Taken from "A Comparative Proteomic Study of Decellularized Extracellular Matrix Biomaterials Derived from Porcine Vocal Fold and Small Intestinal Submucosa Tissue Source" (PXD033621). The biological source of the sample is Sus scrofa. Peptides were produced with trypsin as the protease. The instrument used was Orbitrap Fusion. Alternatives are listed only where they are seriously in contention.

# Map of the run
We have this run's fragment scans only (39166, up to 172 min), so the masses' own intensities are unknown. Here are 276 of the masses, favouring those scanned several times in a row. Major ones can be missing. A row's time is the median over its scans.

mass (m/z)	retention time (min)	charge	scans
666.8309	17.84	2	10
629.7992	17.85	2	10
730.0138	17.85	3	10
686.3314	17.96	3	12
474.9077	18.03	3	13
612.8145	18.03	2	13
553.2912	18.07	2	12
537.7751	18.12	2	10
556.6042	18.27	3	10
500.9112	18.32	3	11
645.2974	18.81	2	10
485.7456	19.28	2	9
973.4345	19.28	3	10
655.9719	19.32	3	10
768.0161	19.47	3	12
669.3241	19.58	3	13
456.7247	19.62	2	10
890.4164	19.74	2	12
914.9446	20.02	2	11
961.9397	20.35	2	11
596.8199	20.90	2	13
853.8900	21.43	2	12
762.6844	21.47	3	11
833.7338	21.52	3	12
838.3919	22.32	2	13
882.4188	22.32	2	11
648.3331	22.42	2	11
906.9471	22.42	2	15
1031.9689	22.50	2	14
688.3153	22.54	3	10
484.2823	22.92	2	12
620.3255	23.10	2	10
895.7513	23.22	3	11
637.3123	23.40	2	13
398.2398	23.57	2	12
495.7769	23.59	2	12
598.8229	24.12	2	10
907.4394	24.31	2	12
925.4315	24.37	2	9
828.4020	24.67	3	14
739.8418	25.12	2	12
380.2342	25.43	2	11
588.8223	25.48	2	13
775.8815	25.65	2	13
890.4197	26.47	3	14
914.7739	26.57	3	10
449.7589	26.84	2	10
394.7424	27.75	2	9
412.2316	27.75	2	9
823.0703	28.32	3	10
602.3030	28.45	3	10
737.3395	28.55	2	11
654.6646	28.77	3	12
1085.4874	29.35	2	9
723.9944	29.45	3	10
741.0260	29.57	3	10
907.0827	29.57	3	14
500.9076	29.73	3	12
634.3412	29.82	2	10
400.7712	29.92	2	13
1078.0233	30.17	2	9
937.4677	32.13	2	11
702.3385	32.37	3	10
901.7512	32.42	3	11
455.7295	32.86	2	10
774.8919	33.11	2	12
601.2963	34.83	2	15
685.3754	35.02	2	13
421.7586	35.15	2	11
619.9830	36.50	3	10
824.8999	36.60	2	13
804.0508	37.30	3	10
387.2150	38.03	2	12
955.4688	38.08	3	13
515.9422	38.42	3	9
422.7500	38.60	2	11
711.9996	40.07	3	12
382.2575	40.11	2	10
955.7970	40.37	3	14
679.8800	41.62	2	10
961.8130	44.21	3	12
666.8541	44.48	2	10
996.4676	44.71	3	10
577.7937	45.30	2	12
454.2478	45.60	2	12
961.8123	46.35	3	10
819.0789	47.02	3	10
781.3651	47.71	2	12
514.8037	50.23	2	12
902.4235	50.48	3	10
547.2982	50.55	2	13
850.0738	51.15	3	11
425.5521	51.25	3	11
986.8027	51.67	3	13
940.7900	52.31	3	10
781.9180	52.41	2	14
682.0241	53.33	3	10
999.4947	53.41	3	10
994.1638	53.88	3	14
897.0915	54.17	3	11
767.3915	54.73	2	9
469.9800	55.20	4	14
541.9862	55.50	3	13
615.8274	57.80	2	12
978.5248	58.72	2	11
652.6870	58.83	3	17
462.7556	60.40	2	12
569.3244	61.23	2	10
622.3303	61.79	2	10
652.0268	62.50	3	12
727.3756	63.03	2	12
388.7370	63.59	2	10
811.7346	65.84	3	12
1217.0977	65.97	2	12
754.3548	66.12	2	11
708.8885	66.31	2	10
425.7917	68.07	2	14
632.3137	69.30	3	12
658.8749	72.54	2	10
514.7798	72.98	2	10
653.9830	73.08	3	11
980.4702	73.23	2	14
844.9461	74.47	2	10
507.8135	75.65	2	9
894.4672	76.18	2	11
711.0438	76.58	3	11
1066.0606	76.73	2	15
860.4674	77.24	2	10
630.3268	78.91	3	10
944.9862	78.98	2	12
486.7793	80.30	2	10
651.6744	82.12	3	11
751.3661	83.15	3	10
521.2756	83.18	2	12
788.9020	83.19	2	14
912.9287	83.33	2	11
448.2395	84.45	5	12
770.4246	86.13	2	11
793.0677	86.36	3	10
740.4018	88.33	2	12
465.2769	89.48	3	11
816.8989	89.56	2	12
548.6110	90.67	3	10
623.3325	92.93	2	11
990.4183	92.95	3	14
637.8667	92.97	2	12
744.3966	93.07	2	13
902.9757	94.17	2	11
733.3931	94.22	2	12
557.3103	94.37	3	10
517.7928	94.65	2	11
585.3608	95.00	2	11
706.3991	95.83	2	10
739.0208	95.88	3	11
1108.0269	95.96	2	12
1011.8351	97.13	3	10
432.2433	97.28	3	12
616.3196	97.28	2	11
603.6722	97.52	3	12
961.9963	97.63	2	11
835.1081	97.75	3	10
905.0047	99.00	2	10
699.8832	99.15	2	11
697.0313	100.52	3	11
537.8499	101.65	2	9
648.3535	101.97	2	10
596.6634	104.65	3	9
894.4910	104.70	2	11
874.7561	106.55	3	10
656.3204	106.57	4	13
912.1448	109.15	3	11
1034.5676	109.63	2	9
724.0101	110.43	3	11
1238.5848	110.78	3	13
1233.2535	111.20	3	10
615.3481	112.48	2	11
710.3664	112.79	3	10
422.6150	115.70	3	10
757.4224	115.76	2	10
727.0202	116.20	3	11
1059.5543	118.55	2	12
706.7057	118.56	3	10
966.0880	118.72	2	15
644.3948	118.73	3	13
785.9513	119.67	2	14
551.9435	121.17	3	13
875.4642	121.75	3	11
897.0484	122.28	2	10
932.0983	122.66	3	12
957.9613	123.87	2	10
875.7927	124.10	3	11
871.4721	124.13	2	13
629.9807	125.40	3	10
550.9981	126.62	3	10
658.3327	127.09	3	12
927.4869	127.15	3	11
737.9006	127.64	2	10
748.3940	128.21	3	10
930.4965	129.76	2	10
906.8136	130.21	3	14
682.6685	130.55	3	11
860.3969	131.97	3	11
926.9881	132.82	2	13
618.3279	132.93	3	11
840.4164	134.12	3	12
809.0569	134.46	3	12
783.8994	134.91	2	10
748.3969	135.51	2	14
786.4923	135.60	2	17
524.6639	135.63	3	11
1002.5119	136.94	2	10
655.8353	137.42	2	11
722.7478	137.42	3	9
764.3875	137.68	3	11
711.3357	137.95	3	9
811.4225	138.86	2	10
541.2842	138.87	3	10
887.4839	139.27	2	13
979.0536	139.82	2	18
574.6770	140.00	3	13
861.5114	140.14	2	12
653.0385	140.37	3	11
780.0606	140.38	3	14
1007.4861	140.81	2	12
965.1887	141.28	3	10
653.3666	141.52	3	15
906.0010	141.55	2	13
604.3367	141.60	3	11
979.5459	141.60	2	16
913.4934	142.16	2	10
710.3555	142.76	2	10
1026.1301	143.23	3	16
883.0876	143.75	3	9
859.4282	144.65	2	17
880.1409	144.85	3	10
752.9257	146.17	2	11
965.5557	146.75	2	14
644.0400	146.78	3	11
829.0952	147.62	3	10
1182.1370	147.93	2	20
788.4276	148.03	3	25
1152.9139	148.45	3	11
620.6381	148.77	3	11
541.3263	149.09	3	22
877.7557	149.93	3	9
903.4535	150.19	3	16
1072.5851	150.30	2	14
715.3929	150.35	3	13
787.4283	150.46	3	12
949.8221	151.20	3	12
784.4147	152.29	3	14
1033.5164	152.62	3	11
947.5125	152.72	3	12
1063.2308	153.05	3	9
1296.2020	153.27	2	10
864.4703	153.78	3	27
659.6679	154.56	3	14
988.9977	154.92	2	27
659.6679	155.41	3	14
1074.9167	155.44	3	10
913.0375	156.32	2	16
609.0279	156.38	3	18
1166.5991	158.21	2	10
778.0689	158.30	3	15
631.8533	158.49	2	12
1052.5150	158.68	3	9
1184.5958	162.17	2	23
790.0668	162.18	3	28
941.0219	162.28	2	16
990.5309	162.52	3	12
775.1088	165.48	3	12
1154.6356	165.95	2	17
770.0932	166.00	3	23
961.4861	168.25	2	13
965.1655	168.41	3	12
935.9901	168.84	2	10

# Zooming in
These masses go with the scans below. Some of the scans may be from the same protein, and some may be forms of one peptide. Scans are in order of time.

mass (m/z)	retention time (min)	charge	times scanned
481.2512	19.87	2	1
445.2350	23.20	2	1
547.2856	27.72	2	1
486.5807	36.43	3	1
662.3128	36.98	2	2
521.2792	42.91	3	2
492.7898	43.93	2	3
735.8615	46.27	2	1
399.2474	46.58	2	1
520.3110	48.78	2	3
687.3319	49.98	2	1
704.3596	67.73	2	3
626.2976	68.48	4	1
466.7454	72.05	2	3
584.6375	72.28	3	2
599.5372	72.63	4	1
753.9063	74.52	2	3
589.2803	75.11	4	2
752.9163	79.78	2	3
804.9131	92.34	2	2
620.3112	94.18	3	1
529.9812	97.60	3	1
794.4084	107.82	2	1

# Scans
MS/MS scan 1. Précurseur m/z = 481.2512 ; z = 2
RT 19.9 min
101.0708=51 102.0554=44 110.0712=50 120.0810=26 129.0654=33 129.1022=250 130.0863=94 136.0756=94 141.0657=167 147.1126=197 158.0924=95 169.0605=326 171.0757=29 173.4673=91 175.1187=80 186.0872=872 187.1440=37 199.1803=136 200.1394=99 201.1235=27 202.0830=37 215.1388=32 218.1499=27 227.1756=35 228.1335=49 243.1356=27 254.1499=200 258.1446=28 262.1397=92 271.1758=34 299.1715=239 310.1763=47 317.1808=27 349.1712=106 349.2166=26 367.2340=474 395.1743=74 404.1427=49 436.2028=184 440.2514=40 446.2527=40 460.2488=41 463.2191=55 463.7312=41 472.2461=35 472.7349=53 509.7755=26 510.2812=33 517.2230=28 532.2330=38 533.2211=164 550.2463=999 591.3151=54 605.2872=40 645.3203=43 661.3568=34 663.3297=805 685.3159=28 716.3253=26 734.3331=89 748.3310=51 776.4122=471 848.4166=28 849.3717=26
Fragment ions: {"147.1126": "y1", "262.1397": "y2", "349.1712": "y3", "436.2028": "y4", "550.2463": "y5", "663.3297": "y6", "776.4122": "y7", "186.0872": "b2", "299.1715": "b3", "129.1022": "y1-H2O", "130.0863": "y1-NH3", "532.2330": "y5-H2O", "533.2211": "y5-NH3", "645.3203": "y6-H2O", "169.0605": "b2-NH3", "158.0924": "a2", "271.1758": "a3", "472.2461": "parent-H2O^2", "472.7349": "parent-NH3^2", "199.1803": "internal LI-CO", "200.1394": "internal NL-CO", "202.0830": "internal NS", "227.1756": "internal LI", "228.1335": "internal NL", "404.1427": "internal NSSD"}
Ranked matches:
1) ANLINSSDK (99%)

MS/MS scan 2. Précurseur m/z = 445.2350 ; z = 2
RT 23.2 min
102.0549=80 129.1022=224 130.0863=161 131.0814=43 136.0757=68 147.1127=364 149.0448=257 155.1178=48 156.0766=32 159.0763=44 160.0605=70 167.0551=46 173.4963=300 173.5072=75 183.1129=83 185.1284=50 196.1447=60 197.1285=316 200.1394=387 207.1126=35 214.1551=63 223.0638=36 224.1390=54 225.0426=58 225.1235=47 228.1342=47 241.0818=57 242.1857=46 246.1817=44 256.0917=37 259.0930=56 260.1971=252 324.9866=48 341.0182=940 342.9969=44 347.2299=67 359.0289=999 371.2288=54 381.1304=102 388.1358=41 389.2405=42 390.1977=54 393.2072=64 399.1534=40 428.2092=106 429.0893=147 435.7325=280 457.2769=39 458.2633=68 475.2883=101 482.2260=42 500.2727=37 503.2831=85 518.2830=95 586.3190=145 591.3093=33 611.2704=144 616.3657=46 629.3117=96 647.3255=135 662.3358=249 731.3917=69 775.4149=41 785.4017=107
Fragment ions: {"147.1127": "y1", "390.1977": "y3", "503.2831": "y4", "616.3657": "y5", "731.3917": "y6", "159.0763": "b2", "500.2727": "b5", "129.1022": "y1-H2O", "130.0863": "y1-NH3", "256.0917": "b3-H2O", "131.0814": "a2", "102.0549": "E immonium"}
Ranked matches:
1) ASDILNEK (90%)
2) QLEEEIK selected as M+1 (5%)
The evidence is split between these peptides.

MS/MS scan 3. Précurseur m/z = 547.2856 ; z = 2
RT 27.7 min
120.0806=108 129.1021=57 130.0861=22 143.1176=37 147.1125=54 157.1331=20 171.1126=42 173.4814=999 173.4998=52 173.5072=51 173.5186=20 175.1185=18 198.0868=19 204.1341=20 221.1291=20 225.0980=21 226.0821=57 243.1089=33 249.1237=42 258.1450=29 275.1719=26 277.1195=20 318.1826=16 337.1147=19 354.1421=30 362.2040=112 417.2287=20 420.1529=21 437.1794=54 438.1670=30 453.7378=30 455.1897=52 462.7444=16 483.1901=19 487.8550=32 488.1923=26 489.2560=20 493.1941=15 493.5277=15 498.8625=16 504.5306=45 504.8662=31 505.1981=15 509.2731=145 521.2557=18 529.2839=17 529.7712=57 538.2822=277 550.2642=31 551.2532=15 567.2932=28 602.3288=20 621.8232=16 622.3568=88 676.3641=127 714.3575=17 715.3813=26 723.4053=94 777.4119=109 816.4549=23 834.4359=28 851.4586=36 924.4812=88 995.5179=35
Fragment ions: {"147.1125": "y1", "275.1719": "y2", "362.2040": "y3", "509.2731": "y4", "622.3568": "y5", "723.4053": "y6", "851.4586": "y7", "243.1089": "b2", "129.1021": "y1-H2O", "130.0861": "y1-NH3", "258.1450": "y2-NH3", "834.4359": "y7-NH3", "417.2287": "y7-H2O^2", "225.0980": "b2-H2O", "226.0821": "b2-NH3", "354.1421": "b3-NH3", "455.1897": "b4-NH3", "567.2932": "b5-H2O", "714.3575": "b6-H2O", "538.2822": "parent-H2O^2", "120.0806": "F immonium"}
Ranked matches:
1) QNQTLFSQK (99%)
Probable second peptide in the scan: VAFTGSTQVGK (2+, m/z 547.80): b2 171.1126, y2 204.1341, b3 318.1826, y7 676.3641, y8 777.4119, y9 924.4812, y10 995.5179

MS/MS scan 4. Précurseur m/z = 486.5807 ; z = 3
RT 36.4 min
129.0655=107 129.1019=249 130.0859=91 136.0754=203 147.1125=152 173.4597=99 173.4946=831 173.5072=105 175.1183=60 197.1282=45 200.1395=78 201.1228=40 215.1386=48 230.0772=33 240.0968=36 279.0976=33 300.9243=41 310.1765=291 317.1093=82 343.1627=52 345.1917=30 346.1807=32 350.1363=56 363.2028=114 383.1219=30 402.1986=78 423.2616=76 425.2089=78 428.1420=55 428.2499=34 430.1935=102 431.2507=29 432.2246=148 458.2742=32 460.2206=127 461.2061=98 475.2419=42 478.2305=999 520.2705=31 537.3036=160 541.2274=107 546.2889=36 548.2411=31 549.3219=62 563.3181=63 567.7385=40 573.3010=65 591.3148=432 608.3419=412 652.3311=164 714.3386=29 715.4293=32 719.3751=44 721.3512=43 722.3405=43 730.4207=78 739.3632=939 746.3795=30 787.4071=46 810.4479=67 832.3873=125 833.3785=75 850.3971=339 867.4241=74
Fragment ions: {"147.1125": "y1", "310.1765": "y2", "423.2616": "y3", "537.3036": "y4", "652.3311": "y5", "739.3632": "y6", "867.4241": "y7", "200.1395": "b2", "363.2028": "b3", "478.2305": "b4", "591.3148": "b5", "719.3751": "b6", "129.1019": "y1-H2O", "130.0859": "y1-NH3", "721.3512": "y6-H2O", "722.3405": "y6-NH3", "850.3971": "y7-NH3", "425.2089": "y7-H2O^2", "345.1917": "b3-H2O", "346.1807": "b3-NH3", "460.2206": "b4-H2O", "461.2061": "b4-NH3", "573.3010": "b5-H2O", "563.3181": "a5", "230.0772": "internal DN", "279.0976": "internal YD", "317.1093": "internal SDN", "343.1627": "internal DNL", "350.1363": "internal AYD", "430.1935": "internal SDNL", "136.0754": "Y immonium"}
Ranked matches:
1) KAYDLQSDNLYK (99%)

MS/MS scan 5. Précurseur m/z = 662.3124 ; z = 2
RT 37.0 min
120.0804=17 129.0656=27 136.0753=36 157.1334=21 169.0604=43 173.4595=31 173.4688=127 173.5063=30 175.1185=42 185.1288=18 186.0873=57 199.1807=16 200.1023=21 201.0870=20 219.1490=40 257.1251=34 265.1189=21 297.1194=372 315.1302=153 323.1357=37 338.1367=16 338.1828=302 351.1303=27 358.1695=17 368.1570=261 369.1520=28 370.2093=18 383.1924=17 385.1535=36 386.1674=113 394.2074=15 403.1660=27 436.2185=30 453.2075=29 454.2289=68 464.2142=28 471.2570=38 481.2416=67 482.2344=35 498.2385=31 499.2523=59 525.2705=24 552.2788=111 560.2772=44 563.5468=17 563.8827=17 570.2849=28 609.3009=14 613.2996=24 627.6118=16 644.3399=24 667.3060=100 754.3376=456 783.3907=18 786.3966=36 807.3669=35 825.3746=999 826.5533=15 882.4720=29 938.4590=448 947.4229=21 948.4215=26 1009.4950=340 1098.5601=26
Fragment ions: {"175.1185": "y1", "338.1828": "y2", "453.2075": "y3", "552.2788": "y4", "667.3060": "y5", "754.3376": "y6", "825.3746": "y7", "938.4590": "y8", "1009.4950": "y9", "315.1302": "b3", "386.1674": "b4", "499.2523": "b5", "570.2849": "b6", "807.3669": "y7-H2O", "560.2772": "y10-H2O^2", "169.0604": "b2-H2O", "297.1194": "b3-H2O", "368.1570": "b4-H2O", "481.2416": "b5-H2O", "358.1695": "a4", "471.2570": "a5", "157.1334": "internal AL-CO", "185.1288": "internal AL", "186.0873": "internal GQ", "200.1023": "internal QA", "257.1251": "internal GQA", "370.2093": "internal GQAL", "136.0753": "Y immonium"}
Ranked matches:
1) EGQALASDVDYR (99%)

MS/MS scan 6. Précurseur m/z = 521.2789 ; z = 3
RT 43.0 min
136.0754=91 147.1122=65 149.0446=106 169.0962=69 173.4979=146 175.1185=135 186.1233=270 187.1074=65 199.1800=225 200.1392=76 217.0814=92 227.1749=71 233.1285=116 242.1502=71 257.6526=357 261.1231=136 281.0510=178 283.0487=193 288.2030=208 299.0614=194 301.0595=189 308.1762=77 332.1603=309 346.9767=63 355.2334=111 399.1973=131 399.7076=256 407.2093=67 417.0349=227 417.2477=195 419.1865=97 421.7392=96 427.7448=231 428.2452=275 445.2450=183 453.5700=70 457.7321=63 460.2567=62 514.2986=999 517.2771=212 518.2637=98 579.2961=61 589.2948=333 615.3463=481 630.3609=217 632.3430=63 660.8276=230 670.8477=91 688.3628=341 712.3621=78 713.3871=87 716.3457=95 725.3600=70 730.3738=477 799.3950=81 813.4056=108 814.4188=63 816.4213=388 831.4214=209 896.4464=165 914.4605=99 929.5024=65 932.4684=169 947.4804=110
Fragment ions: {"175.1185": "y1", "288.2030": "y2", "417.2477": "y3", "514.2986": "y4", "257.6526": "y4^2", "615.3463": "y5", "308.1762": "y5^2", "730.3738": "y6", "831.4214": "y7", "932.4684": "y8", "186.1233": "b2", "517.2771": "b5", "630.3609": "b6", "947.4804": "b9", "712.3621": "y6-H2O", "813.4056": "y7-H2O", "407.2093": "y7-H2O^2", "914.4605": "y8-H2O", "457.7321": "y8-H2O^2", "169.0962": "b2-NH3", "217.0814": "internal TD", "233.1285": "internal PY-CO", "261.1231": "internal PY", "332.1603": "internal PYA", "445.2450": "internal PYAI", "460.2567": "internal KPYA", "136.0754": "Y immonium"}
Ranked matches:
1) GKPYAITTDTPELR (99%)

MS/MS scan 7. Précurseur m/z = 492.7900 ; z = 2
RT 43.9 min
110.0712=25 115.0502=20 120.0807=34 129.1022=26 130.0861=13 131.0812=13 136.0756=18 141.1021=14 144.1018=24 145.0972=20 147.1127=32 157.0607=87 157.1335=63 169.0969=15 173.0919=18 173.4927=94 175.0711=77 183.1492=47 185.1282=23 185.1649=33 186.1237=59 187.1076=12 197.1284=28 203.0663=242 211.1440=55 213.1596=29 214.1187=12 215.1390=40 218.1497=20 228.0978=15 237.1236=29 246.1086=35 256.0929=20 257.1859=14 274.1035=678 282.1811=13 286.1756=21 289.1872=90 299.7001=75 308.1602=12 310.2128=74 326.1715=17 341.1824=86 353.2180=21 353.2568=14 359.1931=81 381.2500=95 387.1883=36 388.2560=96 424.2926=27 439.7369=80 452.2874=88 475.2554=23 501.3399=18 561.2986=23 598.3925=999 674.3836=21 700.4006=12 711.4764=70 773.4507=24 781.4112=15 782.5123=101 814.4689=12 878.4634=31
Fragment ions: {"147.1127": "y1", "218.1497": "y2", "289.1872": "y3", "388.2560": "y4", "501.3399": "y5", "598.3925": "y6", "299.7001": "y6^2", "711.4764": "y7", "782.5123": "y8", "203.0663": "b2", "274.1035": "b3", "387.1883": "b4", "129.1022": "y1-H2O", "130.0861": "y1-NH3", "256.0929": "b3-H2O", "175.0711": "a2", "246.1086": "a3", "359.1931": "a4", "157.1335": "internal AI-CO", "183.1492": "internal IP-CO", "185.1282": "internal AI", "185.1649": "internal IV-CO", "211.1440": "internal IP", "213.1596": "internal IV", "282.1811": "internal AIP", "310.2128": "internal PIV", "381.2500": "internal PIVA", "452.2874": "internal PIVAA"}
Ranked matches:
1) SDAIPIVAAK (99%)

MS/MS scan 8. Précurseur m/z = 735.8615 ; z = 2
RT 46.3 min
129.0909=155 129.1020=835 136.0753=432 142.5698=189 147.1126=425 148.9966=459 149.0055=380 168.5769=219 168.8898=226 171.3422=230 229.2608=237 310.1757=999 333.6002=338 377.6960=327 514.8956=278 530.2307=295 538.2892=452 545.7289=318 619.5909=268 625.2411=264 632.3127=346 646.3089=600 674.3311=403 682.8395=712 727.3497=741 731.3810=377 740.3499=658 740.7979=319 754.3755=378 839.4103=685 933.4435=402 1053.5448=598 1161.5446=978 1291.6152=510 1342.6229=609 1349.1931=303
Fragment ions: {"147.1126": "y1", "310.1757": "y2", "538.2892": "y4", "740.3499": "y6", "839.4103": "y7", "1053.5448": "y9", "1342.6229": "y11", "632.3127": "b5", "731.3810": "b6", "933.4435": "b8", "1161.5446": "b10", "129.1020": "y1-H2O", "727.3497": "parent-NH3^2", "136.0753": "Y immonium"}
Ranked matches:
1) KC[Carboxymethyl]QTLVSDIDYK (99%)

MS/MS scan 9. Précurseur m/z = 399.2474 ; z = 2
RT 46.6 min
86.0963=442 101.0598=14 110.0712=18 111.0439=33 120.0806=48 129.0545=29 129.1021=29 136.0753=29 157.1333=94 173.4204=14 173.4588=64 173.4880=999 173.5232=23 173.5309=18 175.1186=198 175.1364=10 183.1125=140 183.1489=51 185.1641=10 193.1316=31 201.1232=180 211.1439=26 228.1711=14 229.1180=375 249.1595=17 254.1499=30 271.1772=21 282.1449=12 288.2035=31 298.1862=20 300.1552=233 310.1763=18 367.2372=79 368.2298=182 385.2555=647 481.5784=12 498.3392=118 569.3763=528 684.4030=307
Fragment ions: {"175.1186": "y1", "288.2035": "y2", "385.2555": "y3", "498.3392": "y4", "569.3763": "y5", "684.4030": "y6", "229.1180": "b2", "300.1552": "b3", "271.1772": "y2-NH3", "368.2298": "y3-NH3", "282.1449": "b3-H2O", "201.1232": "a2", "183.1489": "internal IP-CO", "211.1439": "internal IP", "86.0963": "L/I immonium"}
Ranked matches:
1) LDAIPIR (99%)

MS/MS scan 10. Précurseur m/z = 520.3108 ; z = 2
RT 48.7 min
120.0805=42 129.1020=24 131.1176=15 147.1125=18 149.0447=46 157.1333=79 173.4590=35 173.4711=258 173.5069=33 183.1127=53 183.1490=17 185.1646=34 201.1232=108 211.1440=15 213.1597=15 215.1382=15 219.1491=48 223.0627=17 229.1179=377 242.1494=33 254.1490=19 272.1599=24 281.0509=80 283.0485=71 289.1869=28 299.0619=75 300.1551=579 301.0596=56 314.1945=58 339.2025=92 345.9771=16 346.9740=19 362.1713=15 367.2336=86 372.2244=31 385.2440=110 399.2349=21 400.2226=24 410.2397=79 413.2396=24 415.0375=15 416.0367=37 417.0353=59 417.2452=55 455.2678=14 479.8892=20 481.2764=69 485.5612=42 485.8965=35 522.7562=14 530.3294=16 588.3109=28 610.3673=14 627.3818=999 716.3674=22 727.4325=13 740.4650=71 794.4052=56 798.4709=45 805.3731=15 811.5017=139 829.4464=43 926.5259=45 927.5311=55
Fragment ions: {"147.1125": "y1", "289.1869": "y3", "417.2452": "y4", "530.3294": "y5", "627.3818": "y6", "314.1945": "y6^2", "740.4650": "y7", "811.5017": "y8", "926.5259": "y9", "229.1179": "b2", "300.1551": "b3", "413.2396": "b4", "129.1020": "y1-H2O", "399.2349": "y4-H2O", "400.2226": "y4-NH3", "201.1232": "a2", "272.1599": "a3", "385.2440": "a4", "183.1490": "internal IP-CO", "211.1440": "internal IP", "242.1494": "internal IQ", "339.2025": "internal PIQ", "410.2397": "internal PIQA", "481.2764": "internal PIQAA"}
Ranked matches:
1) LDAIPIQAAK (99%)

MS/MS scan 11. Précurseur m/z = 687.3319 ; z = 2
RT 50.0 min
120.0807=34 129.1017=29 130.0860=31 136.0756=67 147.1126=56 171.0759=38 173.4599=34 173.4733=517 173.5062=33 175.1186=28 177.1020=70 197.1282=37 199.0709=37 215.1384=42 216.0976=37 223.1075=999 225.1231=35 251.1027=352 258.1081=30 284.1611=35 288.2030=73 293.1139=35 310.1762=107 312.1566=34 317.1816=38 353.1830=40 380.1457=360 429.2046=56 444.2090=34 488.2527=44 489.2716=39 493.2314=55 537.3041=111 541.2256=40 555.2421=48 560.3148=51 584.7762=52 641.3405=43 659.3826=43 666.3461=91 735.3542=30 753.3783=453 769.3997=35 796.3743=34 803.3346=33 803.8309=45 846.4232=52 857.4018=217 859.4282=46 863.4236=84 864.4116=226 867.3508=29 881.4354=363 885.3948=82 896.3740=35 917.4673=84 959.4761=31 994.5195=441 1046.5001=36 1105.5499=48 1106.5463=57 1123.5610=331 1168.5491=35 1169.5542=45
Fragment ions: {"147.1126": "y1", "310.1762": "y2", "537.3041": "y4", "666.3461": "y5", "753.3783": "y6", "881.4354": "y7", "994.5195": "y8", "1123.5610": "y9", "251.1027": "b2", "380.1457": "b3", "493.2314": "b4", "129.1017": "y1-H2O", "130.0860": "y1-NH3", "863.4236": "y7-H2O", "864.4116": "y7-NH3", "1105.5499": "y9-H2O", "1106.5463": "y9-NH3", "223.1075": "a2", "216.0976": "internal QS", "293.1139": "internal YE", "444.2090": "internal SENL", "136.0756": "Y immonium"}
Ranked matches:
1) SYELQSENLYK (99%)

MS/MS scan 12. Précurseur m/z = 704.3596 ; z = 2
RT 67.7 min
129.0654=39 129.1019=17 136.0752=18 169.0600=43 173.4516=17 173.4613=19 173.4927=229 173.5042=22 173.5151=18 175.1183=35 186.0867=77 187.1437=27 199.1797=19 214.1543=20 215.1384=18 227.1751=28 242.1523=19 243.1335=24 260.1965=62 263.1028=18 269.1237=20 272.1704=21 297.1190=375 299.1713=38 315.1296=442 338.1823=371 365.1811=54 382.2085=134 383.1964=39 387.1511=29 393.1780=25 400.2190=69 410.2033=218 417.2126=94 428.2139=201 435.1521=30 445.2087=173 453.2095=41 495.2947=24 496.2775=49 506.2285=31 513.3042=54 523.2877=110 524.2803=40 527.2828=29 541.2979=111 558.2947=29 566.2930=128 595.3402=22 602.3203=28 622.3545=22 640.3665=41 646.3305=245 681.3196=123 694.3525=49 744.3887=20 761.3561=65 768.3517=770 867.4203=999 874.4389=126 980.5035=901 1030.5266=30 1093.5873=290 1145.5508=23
Fragment ions: {"175.1183": "y1", "338.1823": "y2", "453.2095": "y3", "566.2930": "y4", "681.3196": "y5", "768.3517": "y6", "867.4203": "y7", "980.5035": "y8", "1093.5873": "y9", "315.1296": "b3", "428.2139": "b4", "541.2979": "b5", "640.3665": "b6", "602.3203": "y10-H2O^2", "169.0600": "b2-H2O", "297.1190": "b3-H2O", "410.2033": "b4-H2O", "523.2877": "b5-H2O", "622.3545": "b6-H2O", "400.2190": "a4", "513.3042": "a5", "186.0867": "internal GQ", "199.1797": "internal IL-CO", "214.1543": "internal QI-CO", "227.1751": "internal IL", "242.1523": "internal QI", "299.1713": "internal GQI", "136.0752": "Y immonium"}
Ranked matches:
1) EGQILVSDIDYR (99%)
Probable second peptide in the scan: FDDGVLDPNYPR (2+, m/z 704.33): b2 263.1028, y2 272.1704, b4 435.1521, y5 646.3305, y6 761.3561, y7 874.4389, y9 1030.5266, y10 1145.5508

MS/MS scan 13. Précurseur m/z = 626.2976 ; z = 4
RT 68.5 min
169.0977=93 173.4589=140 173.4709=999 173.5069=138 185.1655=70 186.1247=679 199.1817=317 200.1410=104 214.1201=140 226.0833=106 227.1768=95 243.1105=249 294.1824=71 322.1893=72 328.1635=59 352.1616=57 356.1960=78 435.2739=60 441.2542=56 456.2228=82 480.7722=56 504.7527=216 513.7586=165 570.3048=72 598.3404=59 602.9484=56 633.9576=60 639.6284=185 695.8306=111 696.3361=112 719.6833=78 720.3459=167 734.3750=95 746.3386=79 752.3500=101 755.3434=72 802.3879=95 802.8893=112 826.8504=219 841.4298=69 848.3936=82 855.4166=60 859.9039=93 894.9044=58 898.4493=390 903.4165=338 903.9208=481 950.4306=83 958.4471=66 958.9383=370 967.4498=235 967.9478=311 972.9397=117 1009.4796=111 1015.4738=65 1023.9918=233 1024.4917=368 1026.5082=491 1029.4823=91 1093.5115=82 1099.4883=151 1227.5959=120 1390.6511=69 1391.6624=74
Fragment ions: {"294.1824": "y2", "441.2542": "y3", "855.4166": "y6", "1099.4883": "y8", "1227.5959": "y9", "1390.6511": "y10", "695.8306": "y10^2", "802.3879": "y12^2", "859.9039": "y13^2", "903.4165": "y14^2", "967.4498": "y15^2", "1023.9918": "y16^2", "214.1201": "b2", "328.1635": "b3", "456.2228": "b4", "894.9044": "y14-NH3^2", "958.4471": "y15-H2O^2", "958.9383": "y15-NH3^2", "1015.4738": "y16-NH3^2", "186.1247": "a2", "356.1960": "internal NQI", "696.3361": "y10^2 13C", "802.8893": "y12^2 13C", "903.9208": "y14^2 13C", "967.9478": "y15^2 13C", "1024.4917": "y16^2 13C", "1391.6624": "y10 13C"}
Ranked matches:
1) NVNQIQSDNVYKDEYNHFFK (99%)
Probable second peptide in the scan: LIQGNEYLFR (2+, m/z 626.84): b2 227.1768, y2 322.1893, y3 435.2739, y4 598.3404, y6 841.4298, y7 898.4493, y8 1026.5082

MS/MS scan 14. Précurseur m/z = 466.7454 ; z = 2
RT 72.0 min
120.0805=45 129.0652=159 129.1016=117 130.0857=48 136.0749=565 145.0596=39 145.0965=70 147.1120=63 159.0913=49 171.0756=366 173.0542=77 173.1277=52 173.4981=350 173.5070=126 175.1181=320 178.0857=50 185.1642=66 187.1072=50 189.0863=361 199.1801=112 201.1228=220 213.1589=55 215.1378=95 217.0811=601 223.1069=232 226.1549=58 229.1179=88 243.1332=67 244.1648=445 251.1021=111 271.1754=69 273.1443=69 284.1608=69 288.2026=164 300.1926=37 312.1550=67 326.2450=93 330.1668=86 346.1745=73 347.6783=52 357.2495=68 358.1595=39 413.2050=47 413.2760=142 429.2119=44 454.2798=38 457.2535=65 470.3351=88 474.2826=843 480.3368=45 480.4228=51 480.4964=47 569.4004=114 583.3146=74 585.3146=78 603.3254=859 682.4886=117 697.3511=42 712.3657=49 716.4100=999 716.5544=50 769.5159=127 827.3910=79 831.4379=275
Fragment ions: {"175.1181": "y1", "288.2026": "y2", "474.2826": "y3", "603.3254": "y4", "716.4100": "y5", "831.4379": "y6", "217.0811": "b2", "330.1668": "b3", "271.1754": "y2-NH3", "457.2535": "y3-NH3", "585.3146": "y4-H2O", "312.1550": "b3-H2O", "189.0863": "a2", "201.1228": "internal DL-CO", "215.1378": "internal LE-CO", "229.1179": "internal DL", "243.1332": "internal LE", "358.1595": "internal DLE", "429.2119": "internal LEW", "159.0913": "W immonium"}
Ranked matches:
1) TDLEWLR (99%)

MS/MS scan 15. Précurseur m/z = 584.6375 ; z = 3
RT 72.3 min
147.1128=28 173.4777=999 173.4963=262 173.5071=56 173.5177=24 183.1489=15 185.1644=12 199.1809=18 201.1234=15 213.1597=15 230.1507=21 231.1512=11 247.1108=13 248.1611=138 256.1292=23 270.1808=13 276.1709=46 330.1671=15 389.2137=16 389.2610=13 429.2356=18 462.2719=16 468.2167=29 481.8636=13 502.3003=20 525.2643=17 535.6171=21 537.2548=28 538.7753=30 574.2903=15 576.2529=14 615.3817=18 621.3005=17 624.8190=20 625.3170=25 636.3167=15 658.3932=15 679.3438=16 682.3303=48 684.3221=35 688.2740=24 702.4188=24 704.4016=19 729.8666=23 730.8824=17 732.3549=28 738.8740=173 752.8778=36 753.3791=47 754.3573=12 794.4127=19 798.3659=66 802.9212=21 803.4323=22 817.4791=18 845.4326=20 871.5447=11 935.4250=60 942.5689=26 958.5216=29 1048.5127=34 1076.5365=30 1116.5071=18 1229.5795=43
Fragment ions: {"147.1128": "y1", "248.1611": "y2", "537.2548": "y5", "684.3221": "y6", "798.3659": "y7", "935.4250": "y8", "468.2167": "y8^2", "1048.5127": "y9", "574.2903": "y10^2", "624.8190": "y11^2", "682.3303": "y12^2", "738.8740": "y13^2", "802.9212": "y14^2", "535.6171": "y14^3", "276.1709": "b2", "389.2610": "b3", "704.4016": "b6", "817.4791": "b7", "752.8778": "b13^2", "230.1507": "y2-H2O", "729.8666": "y13-H2O^2", "794.4127": "y14-NH3^2", "330.1671": "internal LDT", "429.2356": "internal LDTV", "625.3170": "y11^2 13C", "753.3791": "b13^2 13C"}
Ranked matches:
1) FKLDTVLHNFSSDTK (99%)

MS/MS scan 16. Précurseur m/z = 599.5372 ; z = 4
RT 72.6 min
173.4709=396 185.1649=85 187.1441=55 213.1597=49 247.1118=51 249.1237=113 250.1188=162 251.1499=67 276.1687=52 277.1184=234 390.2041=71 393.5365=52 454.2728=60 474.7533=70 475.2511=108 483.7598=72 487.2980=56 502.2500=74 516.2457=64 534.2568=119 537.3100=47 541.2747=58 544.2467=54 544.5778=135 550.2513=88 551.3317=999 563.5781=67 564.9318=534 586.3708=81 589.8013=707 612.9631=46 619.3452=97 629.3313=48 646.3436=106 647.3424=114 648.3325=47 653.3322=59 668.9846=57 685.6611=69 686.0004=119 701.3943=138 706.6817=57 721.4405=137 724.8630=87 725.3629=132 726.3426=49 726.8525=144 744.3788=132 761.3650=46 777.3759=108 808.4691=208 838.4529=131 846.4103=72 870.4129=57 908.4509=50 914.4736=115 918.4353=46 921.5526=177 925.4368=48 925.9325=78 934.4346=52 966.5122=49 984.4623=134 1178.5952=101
Fragment ions: {"487.2980": "y4", "586.3708": "y5", "701.3943": "y6", "838.4529": "y7", "966.5122": "y8", "483.7598": "y8^2", "541.2747": "y9^2", "1178.5952": "y10", "589.8013": "y10^2", "393.5365": "y10^3", "646.3436": "y11^2", "726.8525": "y12^2", "777.3759": "y13^2", "870.4129": "y14^2", "934.4346": "y15^2", "668.9846": "y16^3", "706.6817": "y17^3", "474.7533": "y8-H2O^2", "475.2511": "y8-NH3^2", "925.9325": "y15-NH3^2", "925.4368": "b7-H2O", "250.1188": "a2"}
Ranked matches:
1) NYLHQWTC[Carboxymethyl]LPDQHDVIQAR (99%)

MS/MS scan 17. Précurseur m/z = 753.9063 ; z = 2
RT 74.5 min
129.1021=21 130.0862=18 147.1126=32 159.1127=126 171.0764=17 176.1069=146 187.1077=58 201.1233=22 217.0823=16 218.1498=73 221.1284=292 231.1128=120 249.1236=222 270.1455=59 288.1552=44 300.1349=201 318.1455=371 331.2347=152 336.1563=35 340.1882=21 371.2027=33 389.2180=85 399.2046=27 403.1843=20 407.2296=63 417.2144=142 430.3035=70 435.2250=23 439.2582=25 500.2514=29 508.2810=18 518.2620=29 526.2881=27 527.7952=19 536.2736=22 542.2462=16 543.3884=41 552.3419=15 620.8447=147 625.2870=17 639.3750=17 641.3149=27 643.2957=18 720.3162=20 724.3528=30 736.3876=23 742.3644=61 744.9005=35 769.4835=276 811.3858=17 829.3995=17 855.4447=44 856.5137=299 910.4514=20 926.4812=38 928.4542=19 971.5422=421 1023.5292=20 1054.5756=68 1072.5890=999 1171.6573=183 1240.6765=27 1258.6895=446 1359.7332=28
Fragment ions: {"147.1126": "y1", "218.1498": "y2", "331.2347": "y3", "430.3035": "y4", "543.3884": "y5", "769.4835": "y7", "856.5137": "y8", "971.5422": "y9", "1072.5890": "y10", "1171.6573": "y11", "1258.6895": "y12", "1359.7332": "y13", "249.1236": "b2", "336.1563": "b3", "435.2250": "b4", "536.2736": "b5", "129.1021": "y1-H2O", "130.0862": "y1-NH3", "201.1233": "y2-NH3", "1054.5756": "y10-H2O", "527.7952": "y10-H2O^2", "1240.6765": "y12-H2O", "620.8447": "y12-H2O^2", "231.1128": "b2-H2O", "318.1455": "b3-H2O", "417.2144": "b4-H2O", "518.2620": "b5-H2O", "720.3162": "b7-H2O", "221.1284": "a2", "407.2296": "a4", "508.2810": "a5", "744.9005": "parent-H2O^2", "159.1127": "internal SV-CO", "187.1077": "internal SV", "217.0823": "internal TD", "270.1455": "internal TSV-H2O", "288.1552": "internal TSV", "340.1882": "internal PEL", "403.1843": "internal SVTD", "439.2582": "internal PELV", "552.3419": "internal PELVL"}
Ranked matches:
1) FTSVTDSPELVLAK (99%)

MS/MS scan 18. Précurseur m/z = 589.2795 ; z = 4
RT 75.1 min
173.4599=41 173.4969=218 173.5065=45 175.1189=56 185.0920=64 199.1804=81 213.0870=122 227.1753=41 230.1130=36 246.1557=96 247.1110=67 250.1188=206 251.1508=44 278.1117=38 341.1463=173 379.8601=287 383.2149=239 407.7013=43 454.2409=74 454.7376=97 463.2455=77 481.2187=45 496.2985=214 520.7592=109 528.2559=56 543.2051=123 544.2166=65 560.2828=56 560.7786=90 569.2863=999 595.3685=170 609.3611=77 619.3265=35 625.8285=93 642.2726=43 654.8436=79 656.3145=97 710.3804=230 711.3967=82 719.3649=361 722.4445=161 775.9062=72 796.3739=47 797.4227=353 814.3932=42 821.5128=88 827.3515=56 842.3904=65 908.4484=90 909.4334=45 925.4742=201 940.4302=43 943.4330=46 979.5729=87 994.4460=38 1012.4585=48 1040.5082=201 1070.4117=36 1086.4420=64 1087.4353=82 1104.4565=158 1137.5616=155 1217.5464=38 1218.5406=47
Fragment ions: {"175.1189": "y1", "246.1557": "y2", "383.2149": "y3", "496.2985": "y4", "595.3685": "y5", "797.4227": "y7", "925.4742": "y8", "463.2455": "y8^2", "1040.5082": "y9", "520.7592": "y9^2", "1137.5616": "y10", "569.2863": "y10^2", "379.8601": "y10^3", "625.8285": "y11^2", "278.1117": "b2", "528.2559": "b4", "656.3145": "b5", "842.3904": "b6", "943.4330": "b7", "1104.4565": "b8", "1217.5464": "b9", "908.4484": "y8-NH3", "454.2409": "y8-H2O^2", "454.7376": "y8-NH3^2", "560.2828": "y10-H2O^2", "560.7786": "y10-NH3^2", "1086.4420": "b8-H2O", "1087.4353": "b8-NH3", "544.2166": "b8-NH3^2", "250.1188": "a2", "814.3932": "a6", "185.0920": "internal PD-CO", "213.0870": "internal PD", "251.1508": "internal LH", "341.1463": "internal PDQ", "543.2051": "internal PDQSD", "642.2726": "internal PDQSDV", "1218.5406": "b9 13C"}
Ranked matches:
1) NYLHQWTC[Carboxymethyl]LPDQSDVIHAR (99%)

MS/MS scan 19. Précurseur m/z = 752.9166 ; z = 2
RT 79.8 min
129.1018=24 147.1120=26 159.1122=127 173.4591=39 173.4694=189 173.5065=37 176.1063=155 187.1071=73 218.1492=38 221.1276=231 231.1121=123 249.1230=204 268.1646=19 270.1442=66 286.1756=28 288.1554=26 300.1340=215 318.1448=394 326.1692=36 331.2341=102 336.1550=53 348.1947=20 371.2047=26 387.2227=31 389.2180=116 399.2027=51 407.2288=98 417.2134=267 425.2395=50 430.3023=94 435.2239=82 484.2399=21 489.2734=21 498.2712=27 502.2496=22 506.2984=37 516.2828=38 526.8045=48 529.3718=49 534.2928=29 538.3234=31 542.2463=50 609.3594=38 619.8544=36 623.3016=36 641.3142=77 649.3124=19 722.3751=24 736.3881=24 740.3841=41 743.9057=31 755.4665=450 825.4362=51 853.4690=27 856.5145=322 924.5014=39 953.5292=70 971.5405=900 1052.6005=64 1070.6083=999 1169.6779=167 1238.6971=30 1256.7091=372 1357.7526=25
Fragment ions: {"147.1120": "y1", "218.1492": "y2", "331.2341": "y3", "430.3023": "y4", "529.3718": "y5", "755.4665": "y7", "856.5145": "y8", "971.5405": "y9", "1070.6083": "y10", "1169.6779": "y11", "1256.7091": "y12", "1357.7526": "y13", "249.1230": "b2", "336.1550": "b3", "435.2239": "b4", "534.2928": "b5", "649.3124": "b6", "129.1018": "y1-H2O", "953.5292": "y9-H2O", "1052.6005": "y10-H2O", "526.8045": "y10-H2O^2", "1238.6971": "y12-H2O", "619.8544": "y12-H2O^2", "231.1121": "b2-H2O", "318.1448": "b3-H2O", "417.2134": "b4-H2O", "516.2828": "b5-H2O", "221.1276": "a2", "407.2288": "a4", "506.2984": "a5", "743.9057": "parent-H2O^2", "159.1122": "internal SV-CO", "187.1071": "internal SV", "268.1646": "internal SVV-H2O", "270.1442": "internal TSV-H2O", "286.1756": "internal SVV", "288.1554": "internal TSV", "326.1692": "internal PEV", "387.2227": "internal TSVV", "425.2395": "internal PEVV", "538.3234": "internal PEVVL", "609.3594": "internal PEVVLA"}
Ranked matches:
1) FTSVVDTPEVVLAK (99%)

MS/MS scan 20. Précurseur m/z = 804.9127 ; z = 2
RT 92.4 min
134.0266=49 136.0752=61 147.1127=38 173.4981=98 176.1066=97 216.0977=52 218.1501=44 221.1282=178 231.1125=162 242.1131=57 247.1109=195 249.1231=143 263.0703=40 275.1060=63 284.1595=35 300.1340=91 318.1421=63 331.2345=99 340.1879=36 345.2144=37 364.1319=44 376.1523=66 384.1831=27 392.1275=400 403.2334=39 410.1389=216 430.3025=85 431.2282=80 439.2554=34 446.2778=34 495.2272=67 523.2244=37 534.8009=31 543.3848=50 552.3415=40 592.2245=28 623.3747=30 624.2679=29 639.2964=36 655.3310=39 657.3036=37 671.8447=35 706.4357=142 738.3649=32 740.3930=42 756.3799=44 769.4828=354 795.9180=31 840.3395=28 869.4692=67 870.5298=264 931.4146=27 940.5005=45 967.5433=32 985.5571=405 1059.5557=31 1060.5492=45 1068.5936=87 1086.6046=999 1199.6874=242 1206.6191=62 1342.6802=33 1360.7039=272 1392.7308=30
Fragment ions: {"147.1127": "y1", "218.1501": "y2", "331.2345": "y3", "430.3025": "y4", "543.3848": "y5", "769.4828": "y7", "870.5298": "y8", "985.5571": "y9", "1086.6046": "y10", "1199.6874": "y11", "1360.7039": "y12", "249.1231": "b2", "410.1389": "b3", "523.2244": "b4", "624.2679": "b5", "840.3395": "b7", "967.5433": "y9-H2O", "1068.5936": "y10-H2O", "534.8009": "y10-H2O^2", "671.8447": "y12-H2O^2", "231.1125": "b2-H2O", "392.1275": "b3-H2O", "221.1282": "a2", "495.2272": "a4", "247.1109": "internal C[Carboxymethyl]I-CO", "263.0703": "internal TC[Carboxymethyl]", "275.1060": "internal C[Carboxymethyl]I", "340.1879": "internal PEI", "376.1523": "internal TC[Carboxymethyl]I", "439.2554": "internal PEIV", "552.3415": "internal PEIVL", "623.3747": "internal PEIVLA"}
Ranked matches:
1) FTC[Carboxymethyl]ITDTPEIVLAK (99%)

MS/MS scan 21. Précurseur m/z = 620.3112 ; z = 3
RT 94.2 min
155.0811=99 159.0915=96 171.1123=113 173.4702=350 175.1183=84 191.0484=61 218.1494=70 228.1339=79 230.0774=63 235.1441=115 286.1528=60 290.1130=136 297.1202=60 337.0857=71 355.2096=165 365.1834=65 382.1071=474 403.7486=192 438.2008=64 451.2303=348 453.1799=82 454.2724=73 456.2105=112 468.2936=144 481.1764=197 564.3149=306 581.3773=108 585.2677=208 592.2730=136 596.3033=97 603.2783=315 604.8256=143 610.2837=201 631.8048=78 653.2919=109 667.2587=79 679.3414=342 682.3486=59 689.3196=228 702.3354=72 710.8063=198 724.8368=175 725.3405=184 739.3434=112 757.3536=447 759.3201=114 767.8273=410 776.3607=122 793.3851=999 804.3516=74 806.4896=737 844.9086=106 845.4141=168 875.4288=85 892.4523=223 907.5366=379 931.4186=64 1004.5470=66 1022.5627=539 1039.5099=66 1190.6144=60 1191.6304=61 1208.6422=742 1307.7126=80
Fragment ions: {"218.1494": "y2", "355.2096": "y3", "468.2936": "y4", "581.3773": "y5", "806.4896": "y7", "403.7486": "y7^2", "907.5366": "y8", "454.2724": "y8^2", "1022.5627": "y9", "1208.6422": "y10", "604.8256": "y10^2", "1307.7126": "y11", "844.9086": "y14^2", "171.1123": "b2", "228.1339": "b3", "1004.5470": "y9-H2O", "892.4523": "y15-H2O^2", "382.1071": "internal GC[Carboxymethyl]Y", "481.1764": "internal GC[Carboxymethyl]YV", "159.0915": "W immonium", "845.4141": "y14^2 13C"}
Ranked matches:
1) GIGC[Carboxymethyl]YVWDTPQILHAK (99%)

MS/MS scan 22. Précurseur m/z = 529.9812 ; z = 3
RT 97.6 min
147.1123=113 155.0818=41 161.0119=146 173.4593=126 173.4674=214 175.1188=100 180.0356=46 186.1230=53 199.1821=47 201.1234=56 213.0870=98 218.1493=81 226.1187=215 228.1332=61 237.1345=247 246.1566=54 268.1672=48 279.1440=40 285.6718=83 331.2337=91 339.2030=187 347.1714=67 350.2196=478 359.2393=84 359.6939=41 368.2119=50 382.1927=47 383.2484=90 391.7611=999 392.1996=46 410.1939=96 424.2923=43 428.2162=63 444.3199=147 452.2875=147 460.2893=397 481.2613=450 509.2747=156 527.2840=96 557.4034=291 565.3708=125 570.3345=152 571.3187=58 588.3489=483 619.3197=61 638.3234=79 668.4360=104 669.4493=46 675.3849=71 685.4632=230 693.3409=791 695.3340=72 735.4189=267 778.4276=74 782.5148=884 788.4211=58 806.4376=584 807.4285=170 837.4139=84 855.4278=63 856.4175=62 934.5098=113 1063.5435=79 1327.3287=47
Fragment ions: {"147.1123": "y1", "218.1493": "y2", "331.2337": "y3", "444.3199": "y4", "557.4034": "y5", "685.4632": "y6", "782.5148": "y7", "391.7611": "y7^2", "237.1345": "b2", "350.2196": "b3", "481.2613": "b4", "693.3409": "b6", "347.1714": "b6^2", "201.1234": "y2-NH3", "668.4360": "y6-NH3", "383.2484": "y7-NH3^2", "788.4211": "b7-H2O", "213.0870": "internal PD", "226.1187": "internal PQ", "339.2030": "internal IPQ", "382.1927": "internal HIM", "452.2875": "internal IPQI", "565.3708": "internal PQIIL"}
Ranked matches:
1) VHIMPDIPQIILAK (99%)
Probable second peptide in the scan: EAINVEQAFQTIAR (3+, m/z 530.61): y1 175.1188, y2 246.1566, y3 359.2393, b4 428.2162, y4 460.2893, b5 527.2840, y5 588.3489, y6 735.4189, b8 855.4278, y8 934.5098

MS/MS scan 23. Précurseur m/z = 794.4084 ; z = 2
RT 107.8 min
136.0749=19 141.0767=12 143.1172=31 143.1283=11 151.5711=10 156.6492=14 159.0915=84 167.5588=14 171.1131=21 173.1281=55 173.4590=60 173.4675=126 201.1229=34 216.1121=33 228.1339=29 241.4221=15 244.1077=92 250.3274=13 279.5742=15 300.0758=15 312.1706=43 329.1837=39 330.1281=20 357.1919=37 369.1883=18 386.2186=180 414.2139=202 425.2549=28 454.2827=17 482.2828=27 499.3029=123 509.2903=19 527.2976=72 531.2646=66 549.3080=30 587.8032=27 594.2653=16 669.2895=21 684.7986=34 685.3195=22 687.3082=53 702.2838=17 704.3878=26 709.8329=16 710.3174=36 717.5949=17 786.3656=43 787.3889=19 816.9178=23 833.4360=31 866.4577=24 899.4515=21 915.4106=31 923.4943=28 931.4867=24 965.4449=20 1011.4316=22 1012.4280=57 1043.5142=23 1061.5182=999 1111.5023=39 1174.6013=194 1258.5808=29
Fragment ions: {"704.3878": "y6", "1061.5182": "y9", "531.2646": "y9^2", "1174.6013": "y10", "587.8032": "y10^2", "171.1131": "b2", "228.1339": "b3", "414.2139": "b4", "527.2976": "b5", "1043.5142": "y9-H2O", "509.2903": "b5-H2O", "143.1172": "a2", "386.2186": "a4", "499.3029": "a5", "173.1281": "internal SL-CO", "201.1229": "internal SL", "216.1121": "internal GW-CO", "244.1077": "internal GW", "357.1919": "internal IGW", "159.0915": "W immonium"}
Ranked matches:
1) GIGWIPMESLEVEK (90%)

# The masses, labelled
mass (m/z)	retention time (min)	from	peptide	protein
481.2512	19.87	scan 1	ANLINSSDK	Nebulin isoform 3 (A0A481BBQ7)
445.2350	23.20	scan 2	ASDILNEK	Nebulin isoform 3 (A0A481BBQ7)
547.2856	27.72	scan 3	QNQTLFSQK	Nebulin isoform 3 (A0A481BBQ7)
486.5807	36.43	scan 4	KAYDLQSDNLYK	Nebulin isoform 3 (A0A481BBQ7)
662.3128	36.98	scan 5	EGQALASDVDYR	Nebulin isoform 3 (A0A481BBQ7)
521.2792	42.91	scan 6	GKPYAITTDTPELR	a variant or close relative of Nebulin isoform 3 (A0A481BBQ7)
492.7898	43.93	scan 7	SDAIPIVAAK	Nebulin isoform 3 (A0A481BBQ7)
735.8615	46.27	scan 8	KC[Carboxymethyl]QTLVSDIDYK	a variant or close relative of Nebulin isoform 3 (A0A481BBQ7)
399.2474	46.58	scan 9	LDAIPIR	a variant or close relative of Nebulin isoform 3 (A0A481BBQ7)
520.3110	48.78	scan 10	LDAIPIQAAK	Nebulin isoform 3 (A0A481BBQ7)
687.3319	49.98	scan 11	SYELQSENLYK	Nebulin isoform 3 (A0A481BBQ7)
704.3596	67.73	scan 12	EGQILVSDIDYR	Nebulin isoform 3 (A0A481BBQ7)
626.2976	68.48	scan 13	NVNQIQSDNVYKDEYNHFFK	Nebulin isoform 3 (A0A481BBQ7)
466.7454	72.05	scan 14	TDLEWLR	Nebulin isoform 3 (A0A481BBQ7)
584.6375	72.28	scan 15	FKLDTVLHNFSSDTK	Nebulin isoform 3 (A0A481BBQ7)
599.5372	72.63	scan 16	NYLHQWTC[Carboxymethyl]LPDQHDVIQAR	Nebulin isoform 3 (A0A481BBQ7)
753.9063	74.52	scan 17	FTSVTDSPELVLAK	Nebulin isoform 3 (A0A481BBQ7)
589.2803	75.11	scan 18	NYLHQWTC[Carboxymethyl]LPDQSDVIHAR	a variant or close relative of Nebulin isoform 3 (A0A481BBQ7)
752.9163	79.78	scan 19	FTSVVDTPEVVLAK	Nebulin isoform 3 (A0A481BBQ7)
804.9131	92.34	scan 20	FTC[Carboxymethyl]ITDTPEIVLAK	Nebulin isoform 3 (A0A481BBQ7)
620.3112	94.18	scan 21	GIGC[Carboxymethyl]YVWDTPQILHAK	Nebulin isoform 3 (A0A481BBQ7)
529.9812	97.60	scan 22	VHIMPDIPQIILAK	Nebulin isoform 3 (A0A481BBQ7)
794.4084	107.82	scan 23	GIGWIPMESLEVEK	Nebulin isoform 3 (A0A481BBQ7)

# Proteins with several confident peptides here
- Scans 1, 2, 3, 4, 5, 6, 7, 8, 9, 10, 11, 12, 13, 14, 15, 16, 17, 18, 19, 20, 21, 22 and 23: 23 peptides of Nebulin isoform 3 (A0A481BBQ7) or of its close relatives.